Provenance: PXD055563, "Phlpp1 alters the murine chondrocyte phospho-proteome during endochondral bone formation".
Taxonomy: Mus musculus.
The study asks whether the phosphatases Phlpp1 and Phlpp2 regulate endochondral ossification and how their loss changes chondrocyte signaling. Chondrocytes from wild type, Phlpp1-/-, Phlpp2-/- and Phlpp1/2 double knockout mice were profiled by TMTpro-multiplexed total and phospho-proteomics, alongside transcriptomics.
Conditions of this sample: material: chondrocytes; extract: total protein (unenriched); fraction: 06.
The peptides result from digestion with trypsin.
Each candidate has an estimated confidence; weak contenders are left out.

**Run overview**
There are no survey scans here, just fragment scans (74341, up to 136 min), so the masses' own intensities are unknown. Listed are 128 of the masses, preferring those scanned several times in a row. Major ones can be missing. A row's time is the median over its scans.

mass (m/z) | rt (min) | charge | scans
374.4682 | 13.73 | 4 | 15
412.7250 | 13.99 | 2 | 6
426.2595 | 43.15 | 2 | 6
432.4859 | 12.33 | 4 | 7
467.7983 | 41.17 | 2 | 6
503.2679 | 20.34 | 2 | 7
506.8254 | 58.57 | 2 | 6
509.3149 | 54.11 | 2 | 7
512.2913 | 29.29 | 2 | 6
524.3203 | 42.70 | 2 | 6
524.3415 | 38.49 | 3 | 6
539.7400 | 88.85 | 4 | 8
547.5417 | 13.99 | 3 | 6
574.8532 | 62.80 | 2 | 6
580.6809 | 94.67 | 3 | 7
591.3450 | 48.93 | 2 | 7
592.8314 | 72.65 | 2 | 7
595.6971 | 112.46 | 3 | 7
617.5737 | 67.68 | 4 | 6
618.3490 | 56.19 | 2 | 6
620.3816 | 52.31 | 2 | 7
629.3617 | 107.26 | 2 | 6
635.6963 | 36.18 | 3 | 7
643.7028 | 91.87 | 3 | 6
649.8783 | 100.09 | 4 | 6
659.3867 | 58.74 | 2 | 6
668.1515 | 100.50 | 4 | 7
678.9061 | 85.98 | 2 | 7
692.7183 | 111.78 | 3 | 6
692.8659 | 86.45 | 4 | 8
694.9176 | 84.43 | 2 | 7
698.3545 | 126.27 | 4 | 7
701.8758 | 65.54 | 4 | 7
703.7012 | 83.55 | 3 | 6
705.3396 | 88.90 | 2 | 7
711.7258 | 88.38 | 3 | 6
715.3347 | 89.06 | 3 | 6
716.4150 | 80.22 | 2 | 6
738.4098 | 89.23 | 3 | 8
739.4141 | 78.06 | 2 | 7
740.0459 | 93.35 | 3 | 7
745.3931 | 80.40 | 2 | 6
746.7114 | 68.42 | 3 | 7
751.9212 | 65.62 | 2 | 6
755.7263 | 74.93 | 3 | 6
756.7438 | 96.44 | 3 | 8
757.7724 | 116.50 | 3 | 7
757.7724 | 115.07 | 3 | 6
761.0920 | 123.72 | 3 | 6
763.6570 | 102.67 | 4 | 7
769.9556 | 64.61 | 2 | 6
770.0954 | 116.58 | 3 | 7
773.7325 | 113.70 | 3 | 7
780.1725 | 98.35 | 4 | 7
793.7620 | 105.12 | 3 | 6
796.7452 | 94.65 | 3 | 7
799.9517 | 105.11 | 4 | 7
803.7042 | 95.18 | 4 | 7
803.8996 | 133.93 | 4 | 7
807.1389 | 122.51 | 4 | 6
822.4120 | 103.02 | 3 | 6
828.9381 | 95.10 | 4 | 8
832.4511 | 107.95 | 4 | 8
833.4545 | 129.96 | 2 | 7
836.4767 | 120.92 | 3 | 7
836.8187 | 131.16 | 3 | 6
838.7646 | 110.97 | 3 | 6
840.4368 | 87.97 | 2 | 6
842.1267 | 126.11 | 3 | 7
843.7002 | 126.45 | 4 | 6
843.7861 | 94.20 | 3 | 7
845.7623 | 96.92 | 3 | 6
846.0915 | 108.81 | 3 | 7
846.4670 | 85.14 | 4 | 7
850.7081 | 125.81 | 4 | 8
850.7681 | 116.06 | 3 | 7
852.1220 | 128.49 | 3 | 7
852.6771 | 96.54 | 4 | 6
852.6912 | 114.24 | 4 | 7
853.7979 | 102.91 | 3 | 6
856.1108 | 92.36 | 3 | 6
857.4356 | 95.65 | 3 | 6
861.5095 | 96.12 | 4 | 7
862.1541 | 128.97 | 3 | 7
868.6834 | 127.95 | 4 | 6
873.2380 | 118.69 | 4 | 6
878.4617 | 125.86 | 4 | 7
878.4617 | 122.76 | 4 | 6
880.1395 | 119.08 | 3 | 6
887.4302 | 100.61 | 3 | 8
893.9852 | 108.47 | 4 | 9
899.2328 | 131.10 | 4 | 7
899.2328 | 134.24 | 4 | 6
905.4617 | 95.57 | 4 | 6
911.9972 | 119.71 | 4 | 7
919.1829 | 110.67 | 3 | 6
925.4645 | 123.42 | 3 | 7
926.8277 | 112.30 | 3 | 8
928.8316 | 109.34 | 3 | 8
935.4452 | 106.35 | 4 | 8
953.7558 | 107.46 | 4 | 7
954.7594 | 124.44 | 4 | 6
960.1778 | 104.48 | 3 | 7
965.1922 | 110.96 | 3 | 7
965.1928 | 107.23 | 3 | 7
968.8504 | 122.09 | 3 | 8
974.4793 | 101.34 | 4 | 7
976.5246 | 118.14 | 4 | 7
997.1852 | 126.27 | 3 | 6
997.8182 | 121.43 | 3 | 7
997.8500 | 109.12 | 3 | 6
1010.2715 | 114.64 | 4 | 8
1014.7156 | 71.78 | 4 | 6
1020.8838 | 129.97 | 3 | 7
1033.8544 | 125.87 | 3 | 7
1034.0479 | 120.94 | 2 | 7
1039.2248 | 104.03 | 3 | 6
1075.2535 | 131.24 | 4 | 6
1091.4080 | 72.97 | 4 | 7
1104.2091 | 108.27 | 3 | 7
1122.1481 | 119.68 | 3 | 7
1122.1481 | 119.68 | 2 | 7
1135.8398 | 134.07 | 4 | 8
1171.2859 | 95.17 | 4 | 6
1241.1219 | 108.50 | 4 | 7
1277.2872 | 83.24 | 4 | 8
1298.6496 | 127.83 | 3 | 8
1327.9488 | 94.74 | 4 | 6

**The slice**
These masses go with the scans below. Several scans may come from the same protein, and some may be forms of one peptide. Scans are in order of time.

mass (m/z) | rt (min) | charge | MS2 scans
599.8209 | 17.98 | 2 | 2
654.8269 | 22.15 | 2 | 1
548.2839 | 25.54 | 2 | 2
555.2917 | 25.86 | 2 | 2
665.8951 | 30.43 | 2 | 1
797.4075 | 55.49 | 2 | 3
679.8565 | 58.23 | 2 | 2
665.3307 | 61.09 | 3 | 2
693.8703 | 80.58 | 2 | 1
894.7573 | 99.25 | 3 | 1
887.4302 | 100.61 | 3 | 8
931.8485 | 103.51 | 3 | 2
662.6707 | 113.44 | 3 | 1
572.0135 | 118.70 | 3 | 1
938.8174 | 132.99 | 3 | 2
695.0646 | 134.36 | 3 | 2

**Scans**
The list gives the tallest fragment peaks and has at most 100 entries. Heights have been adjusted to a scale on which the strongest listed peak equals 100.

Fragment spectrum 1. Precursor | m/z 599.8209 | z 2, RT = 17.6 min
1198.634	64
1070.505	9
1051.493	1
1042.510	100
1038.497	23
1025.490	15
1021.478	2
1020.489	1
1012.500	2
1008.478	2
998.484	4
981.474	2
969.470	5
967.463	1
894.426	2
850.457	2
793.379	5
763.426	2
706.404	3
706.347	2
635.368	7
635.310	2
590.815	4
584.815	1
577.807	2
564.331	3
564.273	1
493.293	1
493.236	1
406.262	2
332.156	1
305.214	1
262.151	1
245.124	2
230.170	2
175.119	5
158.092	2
Peptide candidates: {"[+304.2071]-TSAAAGSSSR": "99%"}
Source protein: E3 ubiquitin-protein ligase HECTD1 (Hectd1, Q69ZR2)
Annotated peaks: y1-NH3 at 158.092, y1 at 175.119, y2-NH3 at 245.124, y2 at 262.151, intact tag at 305.214, y3-NH3 at 332.156, b1 at 406.262, y5 at 493.236, b2 at 493.293, y6 at 564.273, b3 at 564.331, precursor-H2O 2+ at 590.815, y7 at 635.310, b4 at 635.368, y8 at 706.347, b5 at 706.404, b6 at 763.426, y9 at 793.379, b7 at 850.457, precursor at 1198.634

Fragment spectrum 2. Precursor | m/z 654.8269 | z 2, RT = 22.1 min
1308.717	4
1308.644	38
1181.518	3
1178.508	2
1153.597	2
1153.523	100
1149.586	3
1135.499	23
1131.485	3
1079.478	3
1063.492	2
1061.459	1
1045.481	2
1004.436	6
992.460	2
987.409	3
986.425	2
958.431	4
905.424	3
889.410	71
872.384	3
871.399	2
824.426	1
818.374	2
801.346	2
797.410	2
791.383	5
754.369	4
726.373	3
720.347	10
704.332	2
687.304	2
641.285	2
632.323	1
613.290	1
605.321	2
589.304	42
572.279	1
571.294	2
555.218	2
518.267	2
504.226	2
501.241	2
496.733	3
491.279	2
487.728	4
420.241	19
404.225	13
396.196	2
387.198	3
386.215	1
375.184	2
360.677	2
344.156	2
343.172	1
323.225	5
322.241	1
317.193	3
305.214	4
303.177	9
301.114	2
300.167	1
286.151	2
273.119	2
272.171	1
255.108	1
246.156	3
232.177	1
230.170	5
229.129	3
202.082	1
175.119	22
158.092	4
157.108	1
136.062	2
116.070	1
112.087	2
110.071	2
Peptide candidates: {"[+304.2071]-N[+0.9840]ANDANSAAR": "99%"}
Source protein: Dual E2 ubiquitin-conjugating enzyme/E3 ubiquitin-protein ligase BIRC6 (Birc6, O88738)
Annotated peaks: R-NH3 immonium at 112.087, y1-H2O at 157.108, y1-NH3 at 158.092, y1 at 175.119, int(NS) at 202.082, y2-NH3 at 229.129, y2 at 246.156, int(ANS-H2O) at 255.108, int(ANS) at 273.119, y6-H2O 2+ at 286.151, y3-NH3 at 300.167, int(AND) at 301.114, intact tag at 305.214, y3 at 317.193, y7-NH3 2+ at 344.156, y4-H2O at 386.215, y4-NH3 at 387.198, y4 at 404.225, b1 at 420.241, b2 at 491.279, y5-NH3 at 501.241, y5 at 518.267, y6-H2O at 571.294, y6-NH3 at 572.279, y6 at 589.304, b3 at 605.321, y7-NH3 at 687.304, y7 at 704.332, b4 at 720.347, b5 at 791.383, y8-NH3 at 801.346, y8 at 818.374, y9-H2O at 871.399, y9-NH3 at 872.384, y9 at 889.410, b6 at 905.424, b7 at 992.460, b8-H2O at 1045.481, b8 at 1063.492, precursor at 1308.644

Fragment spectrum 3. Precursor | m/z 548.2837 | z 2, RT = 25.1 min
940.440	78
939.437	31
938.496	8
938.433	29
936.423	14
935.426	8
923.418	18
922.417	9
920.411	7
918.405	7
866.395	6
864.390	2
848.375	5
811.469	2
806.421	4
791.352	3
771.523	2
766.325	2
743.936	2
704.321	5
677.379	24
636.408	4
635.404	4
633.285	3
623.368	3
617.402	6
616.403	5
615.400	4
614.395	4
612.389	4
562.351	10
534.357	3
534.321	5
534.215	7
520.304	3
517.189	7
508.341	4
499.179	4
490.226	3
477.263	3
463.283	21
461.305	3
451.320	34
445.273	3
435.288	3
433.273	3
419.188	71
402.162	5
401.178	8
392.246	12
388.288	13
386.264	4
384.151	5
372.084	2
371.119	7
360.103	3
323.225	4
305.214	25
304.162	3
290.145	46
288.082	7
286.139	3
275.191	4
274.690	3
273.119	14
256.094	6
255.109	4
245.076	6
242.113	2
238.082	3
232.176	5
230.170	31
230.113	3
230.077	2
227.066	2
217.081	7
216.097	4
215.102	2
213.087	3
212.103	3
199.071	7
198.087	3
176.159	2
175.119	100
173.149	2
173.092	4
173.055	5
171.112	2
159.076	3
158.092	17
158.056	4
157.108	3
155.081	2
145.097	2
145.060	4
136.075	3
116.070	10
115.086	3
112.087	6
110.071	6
Peptide candidates: {"[+304.2071]-SAVDEDR": "99%"}
Source protein: Cullin-2 (Cul2, Q9D4H8)
Annotated peaks: R-NH3 immonium at 112.087, y1-H2O at 157.108, y1-NH3 at 158.092, y1 at 175.119, y2-NH3 at 273.119, int(AVD) at 286.139, y2 at 290.145, intact tag at 305.214, int(DED) at 360.103, b1 at 392.246, y3-H2O at 401.178, y3-NH3 at 402.162, y3 at 419.188, a2 at 435.288, b2-H2O at 445.273, b2 at 463.283, y4-NH3 at 517.189, y4 at 534.215, a3 at 534.357, b3 at 562.351, y5 at 633.285, b4 at 677.379, y6 at 704.321, b5 at 806.421

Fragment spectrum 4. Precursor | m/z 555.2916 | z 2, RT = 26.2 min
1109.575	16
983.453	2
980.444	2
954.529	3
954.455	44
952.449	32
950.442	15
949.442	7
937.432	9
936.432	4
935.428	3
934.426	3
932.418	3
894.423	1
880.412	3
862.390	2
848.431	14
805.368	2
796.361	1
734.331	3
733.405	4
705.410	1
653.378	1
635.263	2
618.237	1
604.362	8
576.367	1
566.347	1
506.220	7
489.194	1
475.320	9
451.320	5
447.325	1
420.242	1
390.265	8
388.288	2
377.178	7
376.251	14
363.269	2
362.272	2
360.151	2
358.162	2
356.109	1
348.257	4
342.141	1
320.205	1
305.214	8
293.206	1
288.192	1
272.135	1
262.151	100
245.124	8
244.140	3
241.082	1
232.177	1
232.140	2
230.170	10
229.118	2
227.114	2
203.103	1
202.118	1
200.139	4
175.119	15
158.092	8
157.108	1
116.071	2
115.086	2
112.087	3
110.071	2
Peptide candidates: {"[+304.2071]-AVEEDSR": "99%"}
Source protein: Dual E2 ubiquitin-conjugating enzyme/E3 ubiquitin-protein ligase BIRC6 (Birc6, O88738)
Annotated peaks: R-NH3 immonium at 112.087, y1-H2O at 157.108, y1-NH3 at 158.092, y1 at 175.119, int(VE) at 229.118, y2-H2O at 244.140, y2-NH3 at 245.124, y2 at 262.151, intact tag at 305.214, a1 at 348.257, int(VEE) at 358.162, y3-NH3 at 360.151, b1 at 376.251, y3 at 377.178, a2 at 447.325, b2 at 475.320, y4-NH3 at 489.194, y4 at 506.220, a3 at 576.367, b3 at 604.362, y5-NH3 at 618.237, y5 at 635.263, a4 at 705.410, b4 at 733.405, y6 at 734.331, b5 at 848.431, precursor at 1109.575

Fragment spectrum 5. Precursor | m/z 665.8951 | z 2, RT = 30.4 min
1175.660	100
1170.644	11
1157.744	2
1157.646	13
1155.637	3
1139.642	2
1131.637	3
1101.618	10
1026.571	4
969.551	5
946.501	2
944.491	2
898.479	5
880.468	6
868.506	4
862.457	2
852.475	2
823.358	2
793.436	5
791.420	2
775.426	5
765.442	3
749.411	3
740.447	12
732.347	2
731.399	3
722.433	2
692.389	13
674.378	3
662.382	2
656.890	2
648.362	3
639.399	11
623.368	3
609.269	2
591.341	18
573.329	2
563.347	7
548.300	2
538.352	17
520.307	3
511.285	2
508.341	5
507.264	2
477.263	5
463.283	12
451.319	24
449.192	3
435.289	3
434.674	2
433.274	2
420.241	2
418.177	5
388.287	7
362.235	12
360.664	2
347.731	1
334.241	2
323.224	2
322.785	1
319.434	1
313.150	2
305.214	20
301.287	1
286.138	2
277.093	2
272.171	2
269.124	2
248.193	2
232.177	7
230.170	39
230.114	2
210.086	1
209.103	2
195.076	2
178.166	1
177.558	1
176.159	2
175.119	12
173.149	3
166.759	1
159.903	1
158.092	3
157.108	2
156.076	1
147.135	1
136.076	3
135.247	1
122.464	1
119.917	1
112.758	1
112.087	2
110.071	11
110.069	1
Peptide candidates: {"[+304.2071]-SAGATTSK[+304.2071]": "99%"}
Source protein: DNA/RNA-binding protein KIN17 (Kin, Q8K339) (or a close relative)
Annotated peaks: int(GAT) at 230.114, intact tag at 305.214, a2 at 435.289, y1 at 451.319, b2 at 463.283, b3 at 520.307, y2 at 538.352, a4 at 563.347, b4-H2O at 573.329, b4 at 591.341, y3 at 639.399, precursor-H2O 2+ at 656.890, b5-H2O at 674.378, b5 at 692.389, y4-H2O at 722.433, y4 at 740.447, a6 at 765.442, b6-H2O at 775.426, b6 at 793.436, a7 at 852.475, b7-H2O at 862.457, y6 at 868.506, b7 at 880.468

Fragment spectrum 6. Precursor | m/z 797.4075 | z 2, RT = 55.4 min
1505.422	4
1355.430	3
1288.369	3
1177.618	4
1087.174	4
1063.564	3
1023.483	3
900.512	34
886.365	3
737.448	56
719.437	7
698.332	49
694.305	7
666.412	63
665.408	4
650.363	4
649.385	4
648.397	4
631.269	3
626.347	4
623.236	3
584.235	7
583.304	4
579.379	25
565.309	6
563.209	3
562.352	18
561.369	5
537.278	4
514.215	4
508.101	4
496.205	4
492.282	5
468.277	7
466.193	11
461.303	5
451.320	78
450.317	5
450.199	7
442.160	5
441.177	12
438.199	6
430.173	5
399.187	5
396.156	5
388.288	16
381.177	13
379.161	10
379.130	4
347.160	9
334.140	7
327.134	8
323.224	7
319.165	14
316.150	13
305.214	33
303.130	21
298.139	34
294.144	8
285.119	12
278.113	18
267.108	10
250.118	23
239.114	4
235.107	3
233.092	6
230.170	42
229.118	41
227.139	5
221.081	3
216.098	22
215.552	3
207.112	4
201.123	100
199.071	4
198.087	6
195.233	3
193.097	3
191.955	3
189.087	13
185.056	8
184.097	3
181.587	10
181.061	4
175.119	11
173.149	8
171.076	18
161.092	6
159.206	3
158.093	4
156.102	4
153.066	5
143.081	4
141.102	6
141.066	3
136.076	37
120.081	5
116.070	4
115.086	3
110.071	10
Peptide candidates: {"DISTNYYASQK[+304.2071]": "99%"}
Source protein: Endoplasmin (Hsp90b1, P08113)
Annotated peaks: Y immonium at 136.076, int(ST-CO) at 161.092, int(ST-H2O) at 171.076, int(ST) at 189.087, int(TN-H2O) at 198.087, a2 at 201.123, int(YA-CO) at 207.112, int(TN) at 216.098, b2 at 229.118, int(YA) at 235.107, int(NY-CO) at 250.118, int(NY) at 278.113, int(STN-H2O) at 285.119, b3-H2O at 298.139, int(STN) at 303.130, intact tag at 305.214, b3 at 316.150, int(YY) at 327.134, int(TNY) at 379.161, b4-H2O at 399.187, int(NYY) at 441.177, int(YASQ) at 450.199, y1 at 451.320, int(STNY) at 466.193, b5-NH3 at 514.215, y2-H2O at 561.369, y2-NH3 at 562.352, y2 at 579.379, y3-H2O at 648.397, y3-NH3 at 649.385, y3 at 666.412, b6 at 694.305, y4-H2O at 719.437, y4 at 737.448, y5 at 900.512, y7 at 1177.618

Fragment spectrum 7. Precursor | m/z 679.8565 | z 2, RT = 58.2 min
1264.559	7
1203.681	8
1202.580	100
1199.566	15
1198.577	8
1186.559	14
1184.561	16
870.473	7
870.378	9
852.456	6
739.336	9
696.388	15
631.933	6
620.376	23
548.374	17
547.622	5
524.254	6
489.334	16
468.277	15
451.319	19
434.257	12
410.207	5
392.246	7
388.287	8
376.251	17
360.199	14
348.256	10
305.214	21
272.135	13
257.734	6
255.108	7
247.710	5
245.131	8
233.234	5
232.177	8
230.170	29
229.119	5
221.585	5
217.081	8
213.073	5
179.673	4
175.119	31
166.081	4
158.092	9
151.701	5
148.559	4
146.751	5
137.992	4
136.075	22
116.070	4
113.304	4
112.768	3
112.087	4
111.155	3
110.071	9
Peptide candidates: {"[+304.2071]-ALMYSEANR": "99%"}
Source protein: Dual E2 ubiquitin-conjugating enzyme/E3 ubiquitin-protein ligase BIRC6 (Birc6, O88738)
Annotated peaks: R-NH3 immonium at 112.087, Y immonium at 136.075, y1-NH3 at 158.092, y1 at 175.119, y2-NH3 at 272.135, intact tag at 305.214, a1 at 348.256, y3 at 360.199, b1 at 376.251, b2 at 489.334, b3 at 620.376, y6 at 739.336, b5-H2O at 852.456, y7 at 870.378, b5 at 870.473

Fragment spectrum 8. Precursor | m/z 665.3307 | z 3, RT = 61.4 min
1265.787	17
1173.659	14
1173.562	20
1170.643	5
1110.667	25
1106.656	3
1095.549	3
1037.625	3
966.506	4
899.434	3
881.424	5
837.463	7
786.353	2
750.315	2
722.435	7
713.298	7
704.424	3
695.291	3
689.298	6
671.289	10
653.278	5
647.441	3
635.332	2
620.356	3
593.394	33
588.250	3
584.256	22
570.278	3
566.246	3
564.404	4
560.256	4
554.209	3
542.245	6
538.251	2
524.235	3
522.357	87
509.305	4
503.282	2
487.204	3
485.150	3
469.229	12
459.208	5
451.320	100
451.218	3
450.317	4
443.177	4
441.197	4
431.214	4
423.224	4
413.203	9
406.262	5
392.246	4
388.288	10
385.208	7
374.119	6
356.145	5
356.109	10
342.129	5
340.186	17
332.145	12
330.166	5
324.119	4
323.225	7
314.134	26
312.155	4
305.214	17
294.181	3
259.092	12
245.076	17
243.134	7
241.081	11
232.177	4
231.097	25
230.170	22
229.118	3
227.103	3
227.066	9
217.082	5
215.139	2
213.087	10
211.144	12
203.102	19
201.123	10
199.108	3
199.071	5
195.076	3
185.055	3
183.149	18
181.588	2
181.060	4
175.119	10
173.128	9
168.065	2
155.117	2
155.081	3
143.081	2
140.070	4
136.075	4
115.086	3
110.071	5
Peptide candidates: {"TETVEEPLEEDEAAK[+304.2071]": "99%"}
Source protein: Endoplasmin (Hsp90b1, P08113)
Annotated peaks: int(AA-CO) at 115.086, int(AA) at 143.081, int(TV-CO) at 173.128, int(PL-CO) at 183.149, int(EP-CO) at 199.108, int(TV) at 201.123, a2 at 203.102, int(PL) at 211.144, b2-H2O at 213.087, int(LE-CO) at 215.139, int(ED-CO) at 217.082, int(ED-H2O) at 227.066, int(EP) at 227.103, int(VE) at 229.118, b2 at 231.097, int(EE-H2O) at 241.081, int(LE) at 243.134, int(ED) at 245.076, int(EE) at 259.092, intact tag at 305.214, int(ETV-H2O) at 312.155, b3-H2O at 314.134, int(ETV) at 330.166, b3 at 332.145, int(EPL) at 340.186, int(EED-H2O) at 356.109, int(EEP) at 356.145, int(EED) at 374.119, b4-H2O at 413.203, b4 at 431.214, y1 at 451.320, int(ETVE) at 459.208, int(EEPL) at 469.229, int(LEED) at 487.204, y2 at 522.357, b5-H2O at 542.245, b5 at 560.256, int(PLEED) at 584.256, y3 at 593.394, b6-H2O at 671.289, b6 at 689.298, y4-H2O at 704.424, int(PLEEDE) at 713.298, y4 at 722.435, b7 at 786.353, y5 at 837.463, b8-H2O at 881.424, b8 at 899.434, y6 at 966.506, y7 at 1095.549

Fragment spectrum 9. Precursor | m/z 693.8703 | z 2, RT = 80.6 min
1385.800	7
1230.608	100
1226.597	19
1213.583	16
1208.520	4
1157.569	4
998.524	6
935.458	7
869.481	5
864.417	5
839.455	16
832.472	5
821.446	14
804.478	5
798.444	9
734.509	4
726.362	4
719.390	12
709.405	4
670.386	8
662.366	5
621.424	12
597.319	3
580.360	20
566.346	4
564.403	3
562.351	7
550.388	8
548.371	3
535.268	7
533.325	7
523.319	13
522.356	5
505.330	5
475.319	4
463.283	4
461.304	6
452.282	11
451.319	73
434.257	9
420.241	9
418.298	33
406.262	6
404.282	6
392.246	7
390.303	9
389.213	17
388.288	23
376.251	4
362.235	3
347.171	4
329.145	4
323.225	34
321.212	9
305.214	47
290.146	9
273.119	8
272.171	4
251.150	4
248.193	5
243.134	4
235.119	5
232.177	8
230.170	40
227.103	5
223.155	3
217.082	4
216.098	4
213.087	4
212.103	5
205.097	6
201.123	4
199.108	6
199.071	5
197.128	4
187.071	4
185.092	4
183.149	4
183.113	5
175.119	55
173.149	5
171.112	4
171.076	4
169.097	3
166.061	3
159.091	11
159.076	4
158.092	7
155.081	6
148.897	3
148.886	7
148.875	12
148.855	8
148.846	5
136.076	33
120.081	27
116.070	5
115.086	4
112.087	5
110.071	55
Peptide candidates: {"[+304.2071]-FAFQAEVN[+0.9840]R": "99%"}
Source protein: Endoplasmin (Hsp90b1, P08113)
Annotated peaks: R-NH3 immonium at 112.087, F immonium at 120.081, y1-NH3 at 158.092, y1 at 175.119, y2-NH3 at 273.119, y2 at 290.146, intact tag at 305.214, y3 at 389.213, b1 at 452.282, b2 at 523.319, b3 at 670.386, b4 at 798.444, y7 at 864.417, b5 at 869.481, y8 at 935.458, b6 at 998.524

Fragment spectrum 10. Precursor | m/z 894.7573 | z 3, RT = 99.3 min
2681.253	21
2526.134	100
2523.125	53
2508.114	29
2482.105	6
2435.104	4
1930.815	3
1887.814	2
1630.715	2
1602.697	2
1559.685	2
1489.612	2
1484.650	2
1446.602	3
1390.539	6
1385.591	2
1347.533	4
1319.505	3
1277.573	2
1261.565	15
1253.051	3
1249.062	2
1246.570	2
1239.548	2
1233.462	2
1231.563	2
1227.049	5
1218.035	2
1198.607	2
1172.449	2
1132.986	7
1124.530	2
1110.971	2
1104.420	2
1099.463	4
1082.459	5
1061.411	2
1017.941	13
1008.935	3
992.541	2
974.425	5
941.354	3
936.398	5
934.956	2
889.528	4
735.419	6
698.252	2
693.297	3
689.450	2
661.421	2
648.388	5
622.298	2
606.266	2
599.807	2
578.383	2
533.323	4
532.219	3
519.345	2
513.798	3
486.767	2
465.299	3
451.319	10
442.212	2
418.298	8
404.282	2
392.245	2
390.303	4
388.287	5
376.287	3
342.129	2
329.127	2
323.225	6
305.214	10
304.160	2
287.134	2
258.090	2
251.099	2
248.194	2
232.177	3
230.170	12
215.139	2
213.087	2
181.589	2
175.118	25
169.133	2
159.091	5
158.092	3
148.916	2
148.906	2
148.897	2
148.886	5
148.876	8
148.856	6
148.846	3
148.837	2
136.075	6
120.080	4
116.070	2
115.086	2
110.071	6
Peptide candidates: unknown

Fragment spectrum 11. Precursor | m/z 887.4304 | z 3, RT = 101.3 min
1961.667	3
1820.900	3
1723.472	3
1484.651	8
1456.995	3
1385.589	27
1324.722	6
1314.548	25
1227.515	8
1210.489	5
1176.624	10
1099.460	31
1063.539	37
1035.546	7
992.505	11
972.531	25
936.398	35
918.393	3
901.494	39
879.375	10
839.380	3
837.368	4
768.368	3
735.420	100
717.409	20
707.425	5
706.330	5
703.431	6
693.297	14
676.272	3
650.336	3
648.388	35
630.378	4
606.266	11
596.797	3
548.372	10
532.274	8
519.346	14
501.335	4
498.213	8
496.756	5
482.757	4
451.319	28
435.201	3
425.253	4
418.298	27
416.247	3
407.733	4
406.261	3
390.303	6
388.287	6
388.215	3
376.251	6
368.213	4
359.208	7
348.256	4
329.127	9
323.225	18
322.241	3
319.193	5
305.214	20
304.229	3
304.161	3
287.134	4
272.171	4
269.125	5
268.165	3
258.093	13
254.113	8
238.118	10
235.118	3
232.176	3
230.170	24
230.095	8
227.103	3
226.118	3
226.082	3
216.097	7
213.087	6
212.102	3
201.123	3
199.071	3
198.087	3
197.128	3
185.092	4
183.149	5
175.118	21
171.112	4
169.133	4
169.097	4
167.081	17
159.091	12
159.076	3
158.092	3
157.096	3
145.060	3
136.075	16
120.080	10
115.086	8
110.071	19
Peptide candidates: {"[+304.2071]-LTESPC[+57.0215]ALVASQYGWSGNMER": "99%"}
Source protein: Endoplasmin (Hsp90b1, P08113)
Annotated peaks: Y immonium at 136.075, int(SG) at 145.060, int(SP-CO) at 157.096, y1-NH3 at 158.092, int(AS) at 159.076, W immonium at 159.091, int(SP-H2O) at 167.081, int(VA) at 171.112, y1 at 175.118, int(SP) at 185.092, int(SQ-H2O) at 198.087, int(SQ) at 216.097, y2-NH3 at 287.134, y2 at 304.161, intact tag at 305.214, int(PC[+57.0215]A) at 329.127, a1 at 390.303, b1 at 418.298, y3 at 435.201, b2-H2O at 501.335, b2 at 519.346, y5 at 606.266, b3-H2O at 630.378, b3 at 648.388, y6-NH3 at 676.272, y6 at 693.297, a4 at 707.425, b4-H2O at 717.409, b4 at 735.420, y7 at 879.375, y8-H2O at 918.393, y8 at 936.398, b6 at 992.505, a7 at 1035.546, b7 at 1063.539, y9 at 1099.460, b8 at 1176.624, y10-NH3 at 1210.489, y10 at 1227.515, y11 at 1314.548, y12 at 1385.589, y13 at 1484.651

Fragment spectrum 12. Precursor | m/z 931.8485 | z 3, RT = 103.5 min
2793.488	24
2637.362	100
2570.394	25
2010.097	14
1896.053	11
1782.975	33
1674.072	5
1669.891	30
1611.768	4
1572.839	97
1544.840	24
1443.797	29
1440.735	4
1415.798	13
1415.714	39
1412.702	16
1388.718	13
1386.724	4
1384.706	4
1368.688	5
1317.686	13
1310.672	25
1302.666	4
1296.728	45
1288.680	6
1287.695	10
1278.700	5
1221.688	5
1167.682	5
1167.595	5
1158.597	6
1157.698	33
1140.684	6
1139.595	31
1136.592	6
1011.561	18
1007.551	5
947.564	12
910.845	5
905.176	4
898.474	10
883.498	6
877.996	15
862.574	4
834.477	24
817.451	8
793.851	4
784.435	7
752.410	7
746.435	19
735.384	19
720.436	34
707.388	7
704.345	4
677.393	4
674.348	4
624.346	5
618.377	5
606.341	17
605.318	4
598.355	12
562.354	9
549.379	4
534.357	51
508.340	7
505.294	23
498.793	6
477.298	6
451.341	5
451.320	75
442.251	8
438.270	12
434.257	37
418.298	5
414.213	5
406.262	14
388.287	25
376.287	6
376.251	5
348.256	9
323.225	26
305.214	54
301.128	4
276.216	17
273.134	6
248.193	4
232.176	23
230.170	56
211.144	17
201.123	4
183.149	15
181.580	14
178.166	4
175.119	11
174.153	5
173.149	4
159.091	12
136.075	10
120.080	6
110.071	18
Peptide candidates: {"[+304.2071]-EATEK[+304.2071]EFEPLLNWM[+15.9949]K[+304.2071]": "99%"}
Source protein: Endoplasmin (Hsp90b1, P08113)
Annotated peaks: F immonium at 120.080, W immonium at 159.091, intact tag at 305.214, a1 at 406.262, int(LNW) at 414.213, b1 at 434.257, int(PLLN) at 438.270, y1 at 451.320, a2 at 477.298, b2 at 505.294, y2-CH4SO at 534.357, y2 at 598.355, b3 at 606.341, int(PLLNW) at 624.346, a4 at 707.388, y3-CH4SO at 720.436, b4 at 735.384, y3 at 784.435, y4-CH4SO at 834.477, y4 at 898.474, y5-CH4SO at 947.564, y5 at 1011.561, y7-CH4SO at 1157.698, b5 at 1167.682, y7 at 1221.688, b6 at 1296.728, a7 at 1415.798, b7 at 1443.797, a8 at 1544.840, b8 at 1572.839, b9 at 1669.891, b10 at 1782.975, b11 at 1896.053, b12 at 2010.097

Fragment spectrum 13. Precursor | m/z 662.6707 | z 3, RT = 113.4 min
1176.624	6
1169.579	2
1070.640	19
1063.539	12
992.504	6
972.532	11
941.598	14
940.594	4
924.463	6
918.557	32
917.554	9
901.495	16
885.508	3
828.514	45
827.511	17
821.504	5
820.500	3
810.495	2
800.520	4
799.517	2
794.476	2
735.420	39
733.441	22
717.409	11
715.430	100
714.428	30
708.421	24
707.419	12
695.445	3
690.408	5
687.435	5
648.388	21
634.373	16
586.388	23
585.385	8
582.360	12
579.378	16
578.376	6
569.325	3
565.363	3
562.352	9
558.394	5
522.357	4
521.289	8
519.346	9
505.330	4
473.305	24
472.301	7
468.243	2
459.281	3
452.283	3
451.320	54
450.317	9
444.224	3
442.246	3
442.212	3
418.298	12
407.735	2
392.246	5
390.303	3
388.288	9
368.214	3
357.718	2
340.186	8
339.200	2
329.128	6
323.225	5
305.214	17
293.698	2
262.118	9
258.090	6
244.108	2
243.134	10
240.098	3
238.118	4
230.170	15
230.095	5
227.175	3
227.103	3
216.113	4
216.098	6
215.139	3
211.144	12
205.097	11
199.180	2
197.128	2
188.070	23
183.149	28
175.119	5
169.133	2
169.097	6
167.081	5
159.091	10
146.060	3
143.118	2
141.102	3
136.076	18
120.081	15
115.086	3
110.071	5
Against scan 11, this peptide measures about 674.28 Da lighter. The peaks in common include scan 11's b1, b2, b3, b4, b6, b7 and b8. Shifted by that mass: that scan's y7 to 205.097 (y1 here), y8 to 262.118 (y2 here).
Peptide candidates: {"[+304.2071]-LTESPC[+57.0215]ALVASQYGW": "99%"}
Source protein: Endoplasmin (Hsp90b1, P08113)
Annotated peaks: Y immonium at 136.076, W immonium at 159.091, y1 at 205.097, y2-H2O at 244.108, y2 at 262.118, intact tag at 305.214, a1 at 390.303, b1 at 418.298, b2 at 519.346, b3 at 648.388, b4-H2O at 717.409, b4 at 735.420, b6 at 992.504, b7 at 1063.539, b8 at 1176.624

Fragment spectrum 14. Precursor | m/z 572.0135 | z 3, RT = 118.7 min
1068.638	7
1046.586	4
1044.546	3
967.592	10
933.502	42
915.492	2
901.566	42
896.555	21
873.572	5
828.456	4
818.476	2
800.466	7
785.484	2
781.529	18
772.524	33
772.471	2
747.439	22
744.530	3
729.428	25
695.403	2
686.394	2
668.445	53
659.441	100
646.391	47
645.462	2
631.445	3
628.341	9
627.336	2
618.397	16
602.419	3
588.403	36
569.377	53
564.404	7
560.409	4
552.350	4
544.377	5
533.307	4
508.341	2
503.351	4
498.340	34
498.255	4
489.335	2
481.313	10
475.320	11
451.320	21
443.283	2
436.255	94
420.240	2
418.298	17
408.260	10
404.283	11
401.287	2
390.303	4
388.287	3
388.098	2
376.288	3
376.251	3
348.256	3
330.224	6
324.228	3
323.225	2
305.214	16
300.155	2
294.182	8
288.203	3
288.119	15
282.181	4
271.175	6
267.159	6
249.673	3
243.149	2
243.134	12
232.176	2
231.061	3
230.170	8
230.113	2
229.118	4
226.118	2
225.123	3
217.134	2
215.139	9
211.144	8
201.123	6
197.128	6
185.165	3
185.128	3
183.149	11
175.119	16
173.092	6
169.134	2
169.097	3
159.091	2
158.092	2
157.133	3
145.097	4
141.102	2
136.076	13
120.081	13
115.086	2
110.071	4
Peptide candidates: {"[+304.2071]-MPITADLVAPILR": "99%"}
Source protein: Dual E2 ubiquitin-conjugating enzyme/E3 ubiquitin-protein ligase BIRC6 (Birc6, O88738)
Annotated peaks: int(AP-CO) at 141.102, int(TA-CO) at 145.097, y1-NH3 at 158.092, int(AP) at 169.097, int(TA) at 173.092, y1 at 175.119, int(PI-CO) at 183.149, int(IT-H2O) at 197.128, int(DL-CO) at 201.123, int(PI) at 211.144, int(IT) at 215.139, int(DL) at 229.118, y4 2+ at 249.673, y2-NH3 at 271.175, int(API) at 282.181, int(TAD) at 288.119, y2 at 288.203, int(ADL) at 300.155, intact tag at 305.214, int(PIL) at 324.228, y3 at 401.287, a1 at 408.260, b1 at 436.255, y4-NH3 at 481.313, int(PITAD) at 498.255, y4 at 498.340, b2 at 533.307, y5-NH3 at 552.350, y5 at 569.377, a3 at 618.397, b3 at 646.391, y6 at 668.445, b4-H2O at 729.428, b4 at 747.439, y7 at 781.529, b5-H2O at 800.466, b5 at 818.476, y8 at 896.555, b6-H2O at 915.492, b6 at 933.502, y9 at 967.592, b7 at 1046.586, y10 at 1068.638

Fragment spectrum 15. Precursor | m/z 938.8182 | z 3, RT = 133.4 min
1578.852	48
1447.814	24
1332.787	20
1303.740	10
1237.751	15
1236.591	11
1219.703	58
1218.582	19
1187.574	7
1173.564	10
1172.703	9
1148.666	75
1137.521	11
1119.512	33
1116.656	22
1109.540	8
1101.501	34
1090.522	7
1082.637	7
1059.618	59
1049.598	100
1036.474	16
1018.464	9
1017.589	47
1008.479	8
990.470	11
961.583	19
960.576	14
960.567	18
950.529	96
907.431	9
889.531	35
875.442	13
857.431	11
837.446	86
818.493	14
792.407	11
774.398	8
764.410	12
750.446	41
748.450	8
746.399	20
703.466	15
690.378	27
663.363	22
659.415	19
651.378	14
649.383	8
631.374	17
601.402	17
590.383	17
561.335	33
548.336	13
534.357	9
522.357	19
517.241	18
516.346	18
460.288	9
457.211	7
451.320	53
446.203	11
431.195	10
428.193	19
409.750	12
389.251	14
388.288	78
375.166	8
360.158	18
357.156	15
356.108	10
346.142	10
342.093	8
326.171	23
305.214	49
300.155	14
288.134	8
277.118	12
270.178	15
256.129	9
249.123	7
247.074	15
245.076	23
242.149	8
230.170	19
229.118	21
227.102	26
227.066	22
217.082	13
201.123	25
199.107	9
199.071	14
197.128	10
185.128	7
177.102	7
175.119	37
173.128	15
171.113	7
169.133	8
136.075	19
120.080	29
Peptide candidates: {"EDEDDK[+304.2071]TVMDLAVVLFETATLR": "99%"}
Source protein: Endoplasmin (Hsp90b1, P08113)
Annotated peaks: F immonium at 120.080, y1 at 175.119, a2 at 217.082, b2-H2O at 227.066, b2 at 245.076, int(DLA) at 300.155, intact tag at 305.214, int(VMD) at 346.142, b3-H2O at 356.108, int(MDL) at 360.158, y3 at 389.251, int(MDLA) at 431.195, y4 at 460.288, y5 at 561.335, int(DK[+304.2071]T-H2O) at 631.374, int(DK[+304.2071]T) at 649.383, int(DDK[+304.2071]) at 663.363, y6 at 690.378, int(DK[+304.2071]TV) at 748.450, int(DDK[+304.2071]T) at 764.410, int(EDDK[+304.2071]) at 792.407, y7 at 837.446, y8 at 950.529, a6 at 1008.479, b6-H2O at 1018.464, b6 at 1036.474, y9 at 1049.598, b7-H2O at 1119.512, b7 at 1137.521, y10 at 1148.666, b8-H2O at 1218.582, y11 at 1219.703, b8 at 1236.591, y12 at 1332.787, y13 at 1447.814, y14 at 1578.852

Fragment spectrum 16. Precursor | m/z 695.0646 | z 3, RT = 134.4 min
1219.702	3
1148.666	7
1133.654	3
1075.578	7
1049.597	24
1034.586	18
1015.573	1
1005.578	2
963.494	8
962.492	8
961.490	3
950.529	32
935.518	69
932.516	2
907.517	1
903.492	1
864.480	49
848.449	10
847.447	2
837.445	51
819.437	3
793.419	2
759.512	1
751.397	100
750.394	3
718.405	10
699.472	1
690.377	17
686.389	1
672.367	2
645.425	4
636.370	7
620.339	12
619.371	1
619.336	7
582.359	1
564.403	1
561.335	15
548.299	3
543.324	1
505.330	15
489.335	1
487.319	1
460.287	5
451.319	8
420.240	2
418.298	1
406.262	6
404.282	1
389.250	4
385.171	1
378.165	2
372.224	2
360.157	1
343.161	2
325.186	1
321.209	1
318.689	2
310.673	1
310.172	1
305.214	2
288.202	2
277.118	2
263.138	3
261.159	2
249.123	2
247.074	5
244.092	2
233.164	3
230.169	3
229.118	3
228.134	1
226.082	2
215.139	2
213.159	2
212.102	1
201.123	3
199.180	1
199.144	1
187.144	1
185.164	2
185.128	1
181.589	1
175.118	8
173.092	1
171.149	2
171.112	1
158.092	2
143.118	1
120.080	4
Relative to scan 15, this peptide measures about 731.26 Da lighter. The peaks in common include scan 15's y4, y5, y6, y7, y8, y9, y10 and y11. Moved by the same mass: that scan's b7 to 406.262 (b1 here), b8 to 505.330 (b2 here).
Peptide candidates: {"[+304.2071]-TVMDLAVVLFETATLR": "99%"}
Source protein: Endoplasmin (Hsp90b1, P08113)
Annotated peaks: F immonium at 120.080, int(AV-CO) at 143.118, y1-NH3 at 158.092, int(AV) at 171.112, int(VV-CO) at 171.149, int(TA) at 173.092, y1 at 175.118, int(LA) at 185.128, int(VL-CO) at 185.164, int(TL-CO) at 187.144, int(VV) at 199.144, int(DL-CO) at 201.123, int(VL) at 213.159, int(TL) at 215.139, int(DL) at 229.118, int(LF-CO) at 233.164, int(MD) at 247.074, int(FE-CO) at 249.123, int(LF) at 261.159, int(FE) at 277.118, y2 at 288.202, intact tag at 305.214, int(MDL) at 360.157, y3-NH3 at 372.224, int(FET) at 378.165, y3 at 389.250, b1 at 406.262, y4 at 460.287, b2-H2O at 487.319, b2 at 505.330, y5-H2O at 543.324, y5 at 561.335, b3 at 636.370, y6-H2O at 672.367, y6 at 690.377, b4 at 751.397, y7-H2O at 819.437, y7 at 837.445, b5 at 864.480, a6 at 907.517, y8-H2O at 932.516, b6 at 935.518, y8 at 950.529, b7 at 1034.586, y9 at 1049.597, b8 at 1133.654, y10 at 1148.666, y11 at 1219.702

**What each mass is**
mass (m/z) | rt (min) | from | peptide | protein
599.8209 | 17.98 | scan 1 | [+304.2071]-TSAAAGSSSR | Hectd1
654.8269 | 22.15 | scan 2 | [+304.2071]-N[+0.9840]ANDANSAAR | Birc6
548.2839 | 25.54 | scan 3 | [+304.2071]-SAVDEDR | Cul2
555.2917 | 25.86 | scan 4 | [+304.2071]-AVEEDSR | Birc6
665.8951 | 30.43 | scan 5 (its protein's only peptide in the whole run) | [+304.2071]-SAGATTSK[+304.2071] | Kin (or a close relative) (rests on one peptide)
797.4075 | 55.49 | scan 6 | DISTNYYASQK[+304.2071] | Hsp90b1
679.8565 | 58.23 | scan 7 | [+304.2071]-ALMYSEANR | Birc6
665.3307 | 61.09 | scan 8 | TETVEEPLEEDEAAK[+304.2071] | Hsp90b1
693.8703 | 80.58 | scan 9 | [+304.2071]-FAFQAEVN[+0.9840]R | Hsp90b1
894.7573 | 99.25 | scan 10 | unknown | -
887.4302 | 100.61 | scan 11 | [+304.2071]-LTESPC[+57.0215]ALVASQYGWSGNMER | Hsp90b1
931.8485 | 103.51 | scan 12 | [+304.2071]-EATEK[+304.2071]EFEPLLNWM[+15.9949]K[+304.2071] | Hsp90b1
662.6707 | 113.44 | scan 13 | [+304.2071]-LTESPC[+57.0215]ALVASQYGW | Hsp90b1
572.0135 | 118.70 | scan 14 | [+304.2071]-MPITADLVAPILR | Birc6
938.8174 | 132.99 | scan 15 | EDEDDK[+304.2071]TVMDLAVVLFETATLR | Hsp90b1
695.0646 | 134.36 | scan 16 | [+304.2071]-TVMDLAVVLFETATLR | Hsp90b1

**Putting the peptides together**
- Scans 2, 4, 7 and 14: 4 peptides of Dual E2 ubiquitin-conjugating enzyme/E3 ubiquitin-protein ligase BIRC6 (Birc6, O88738). These scans cover residues 284-292, 1977-1983, 3699-3711 and 4590-4599 of its 4882 residues.
- Scans 6, 8, 9, 11, 12, 13, 15 and 16: 8 peptides of Endoplasmin (Hsp90b1, P08113). These scans cover residues 76-84, 286-300, 609-623, 640-660, 672-682 and 703-724 of its 802 residues.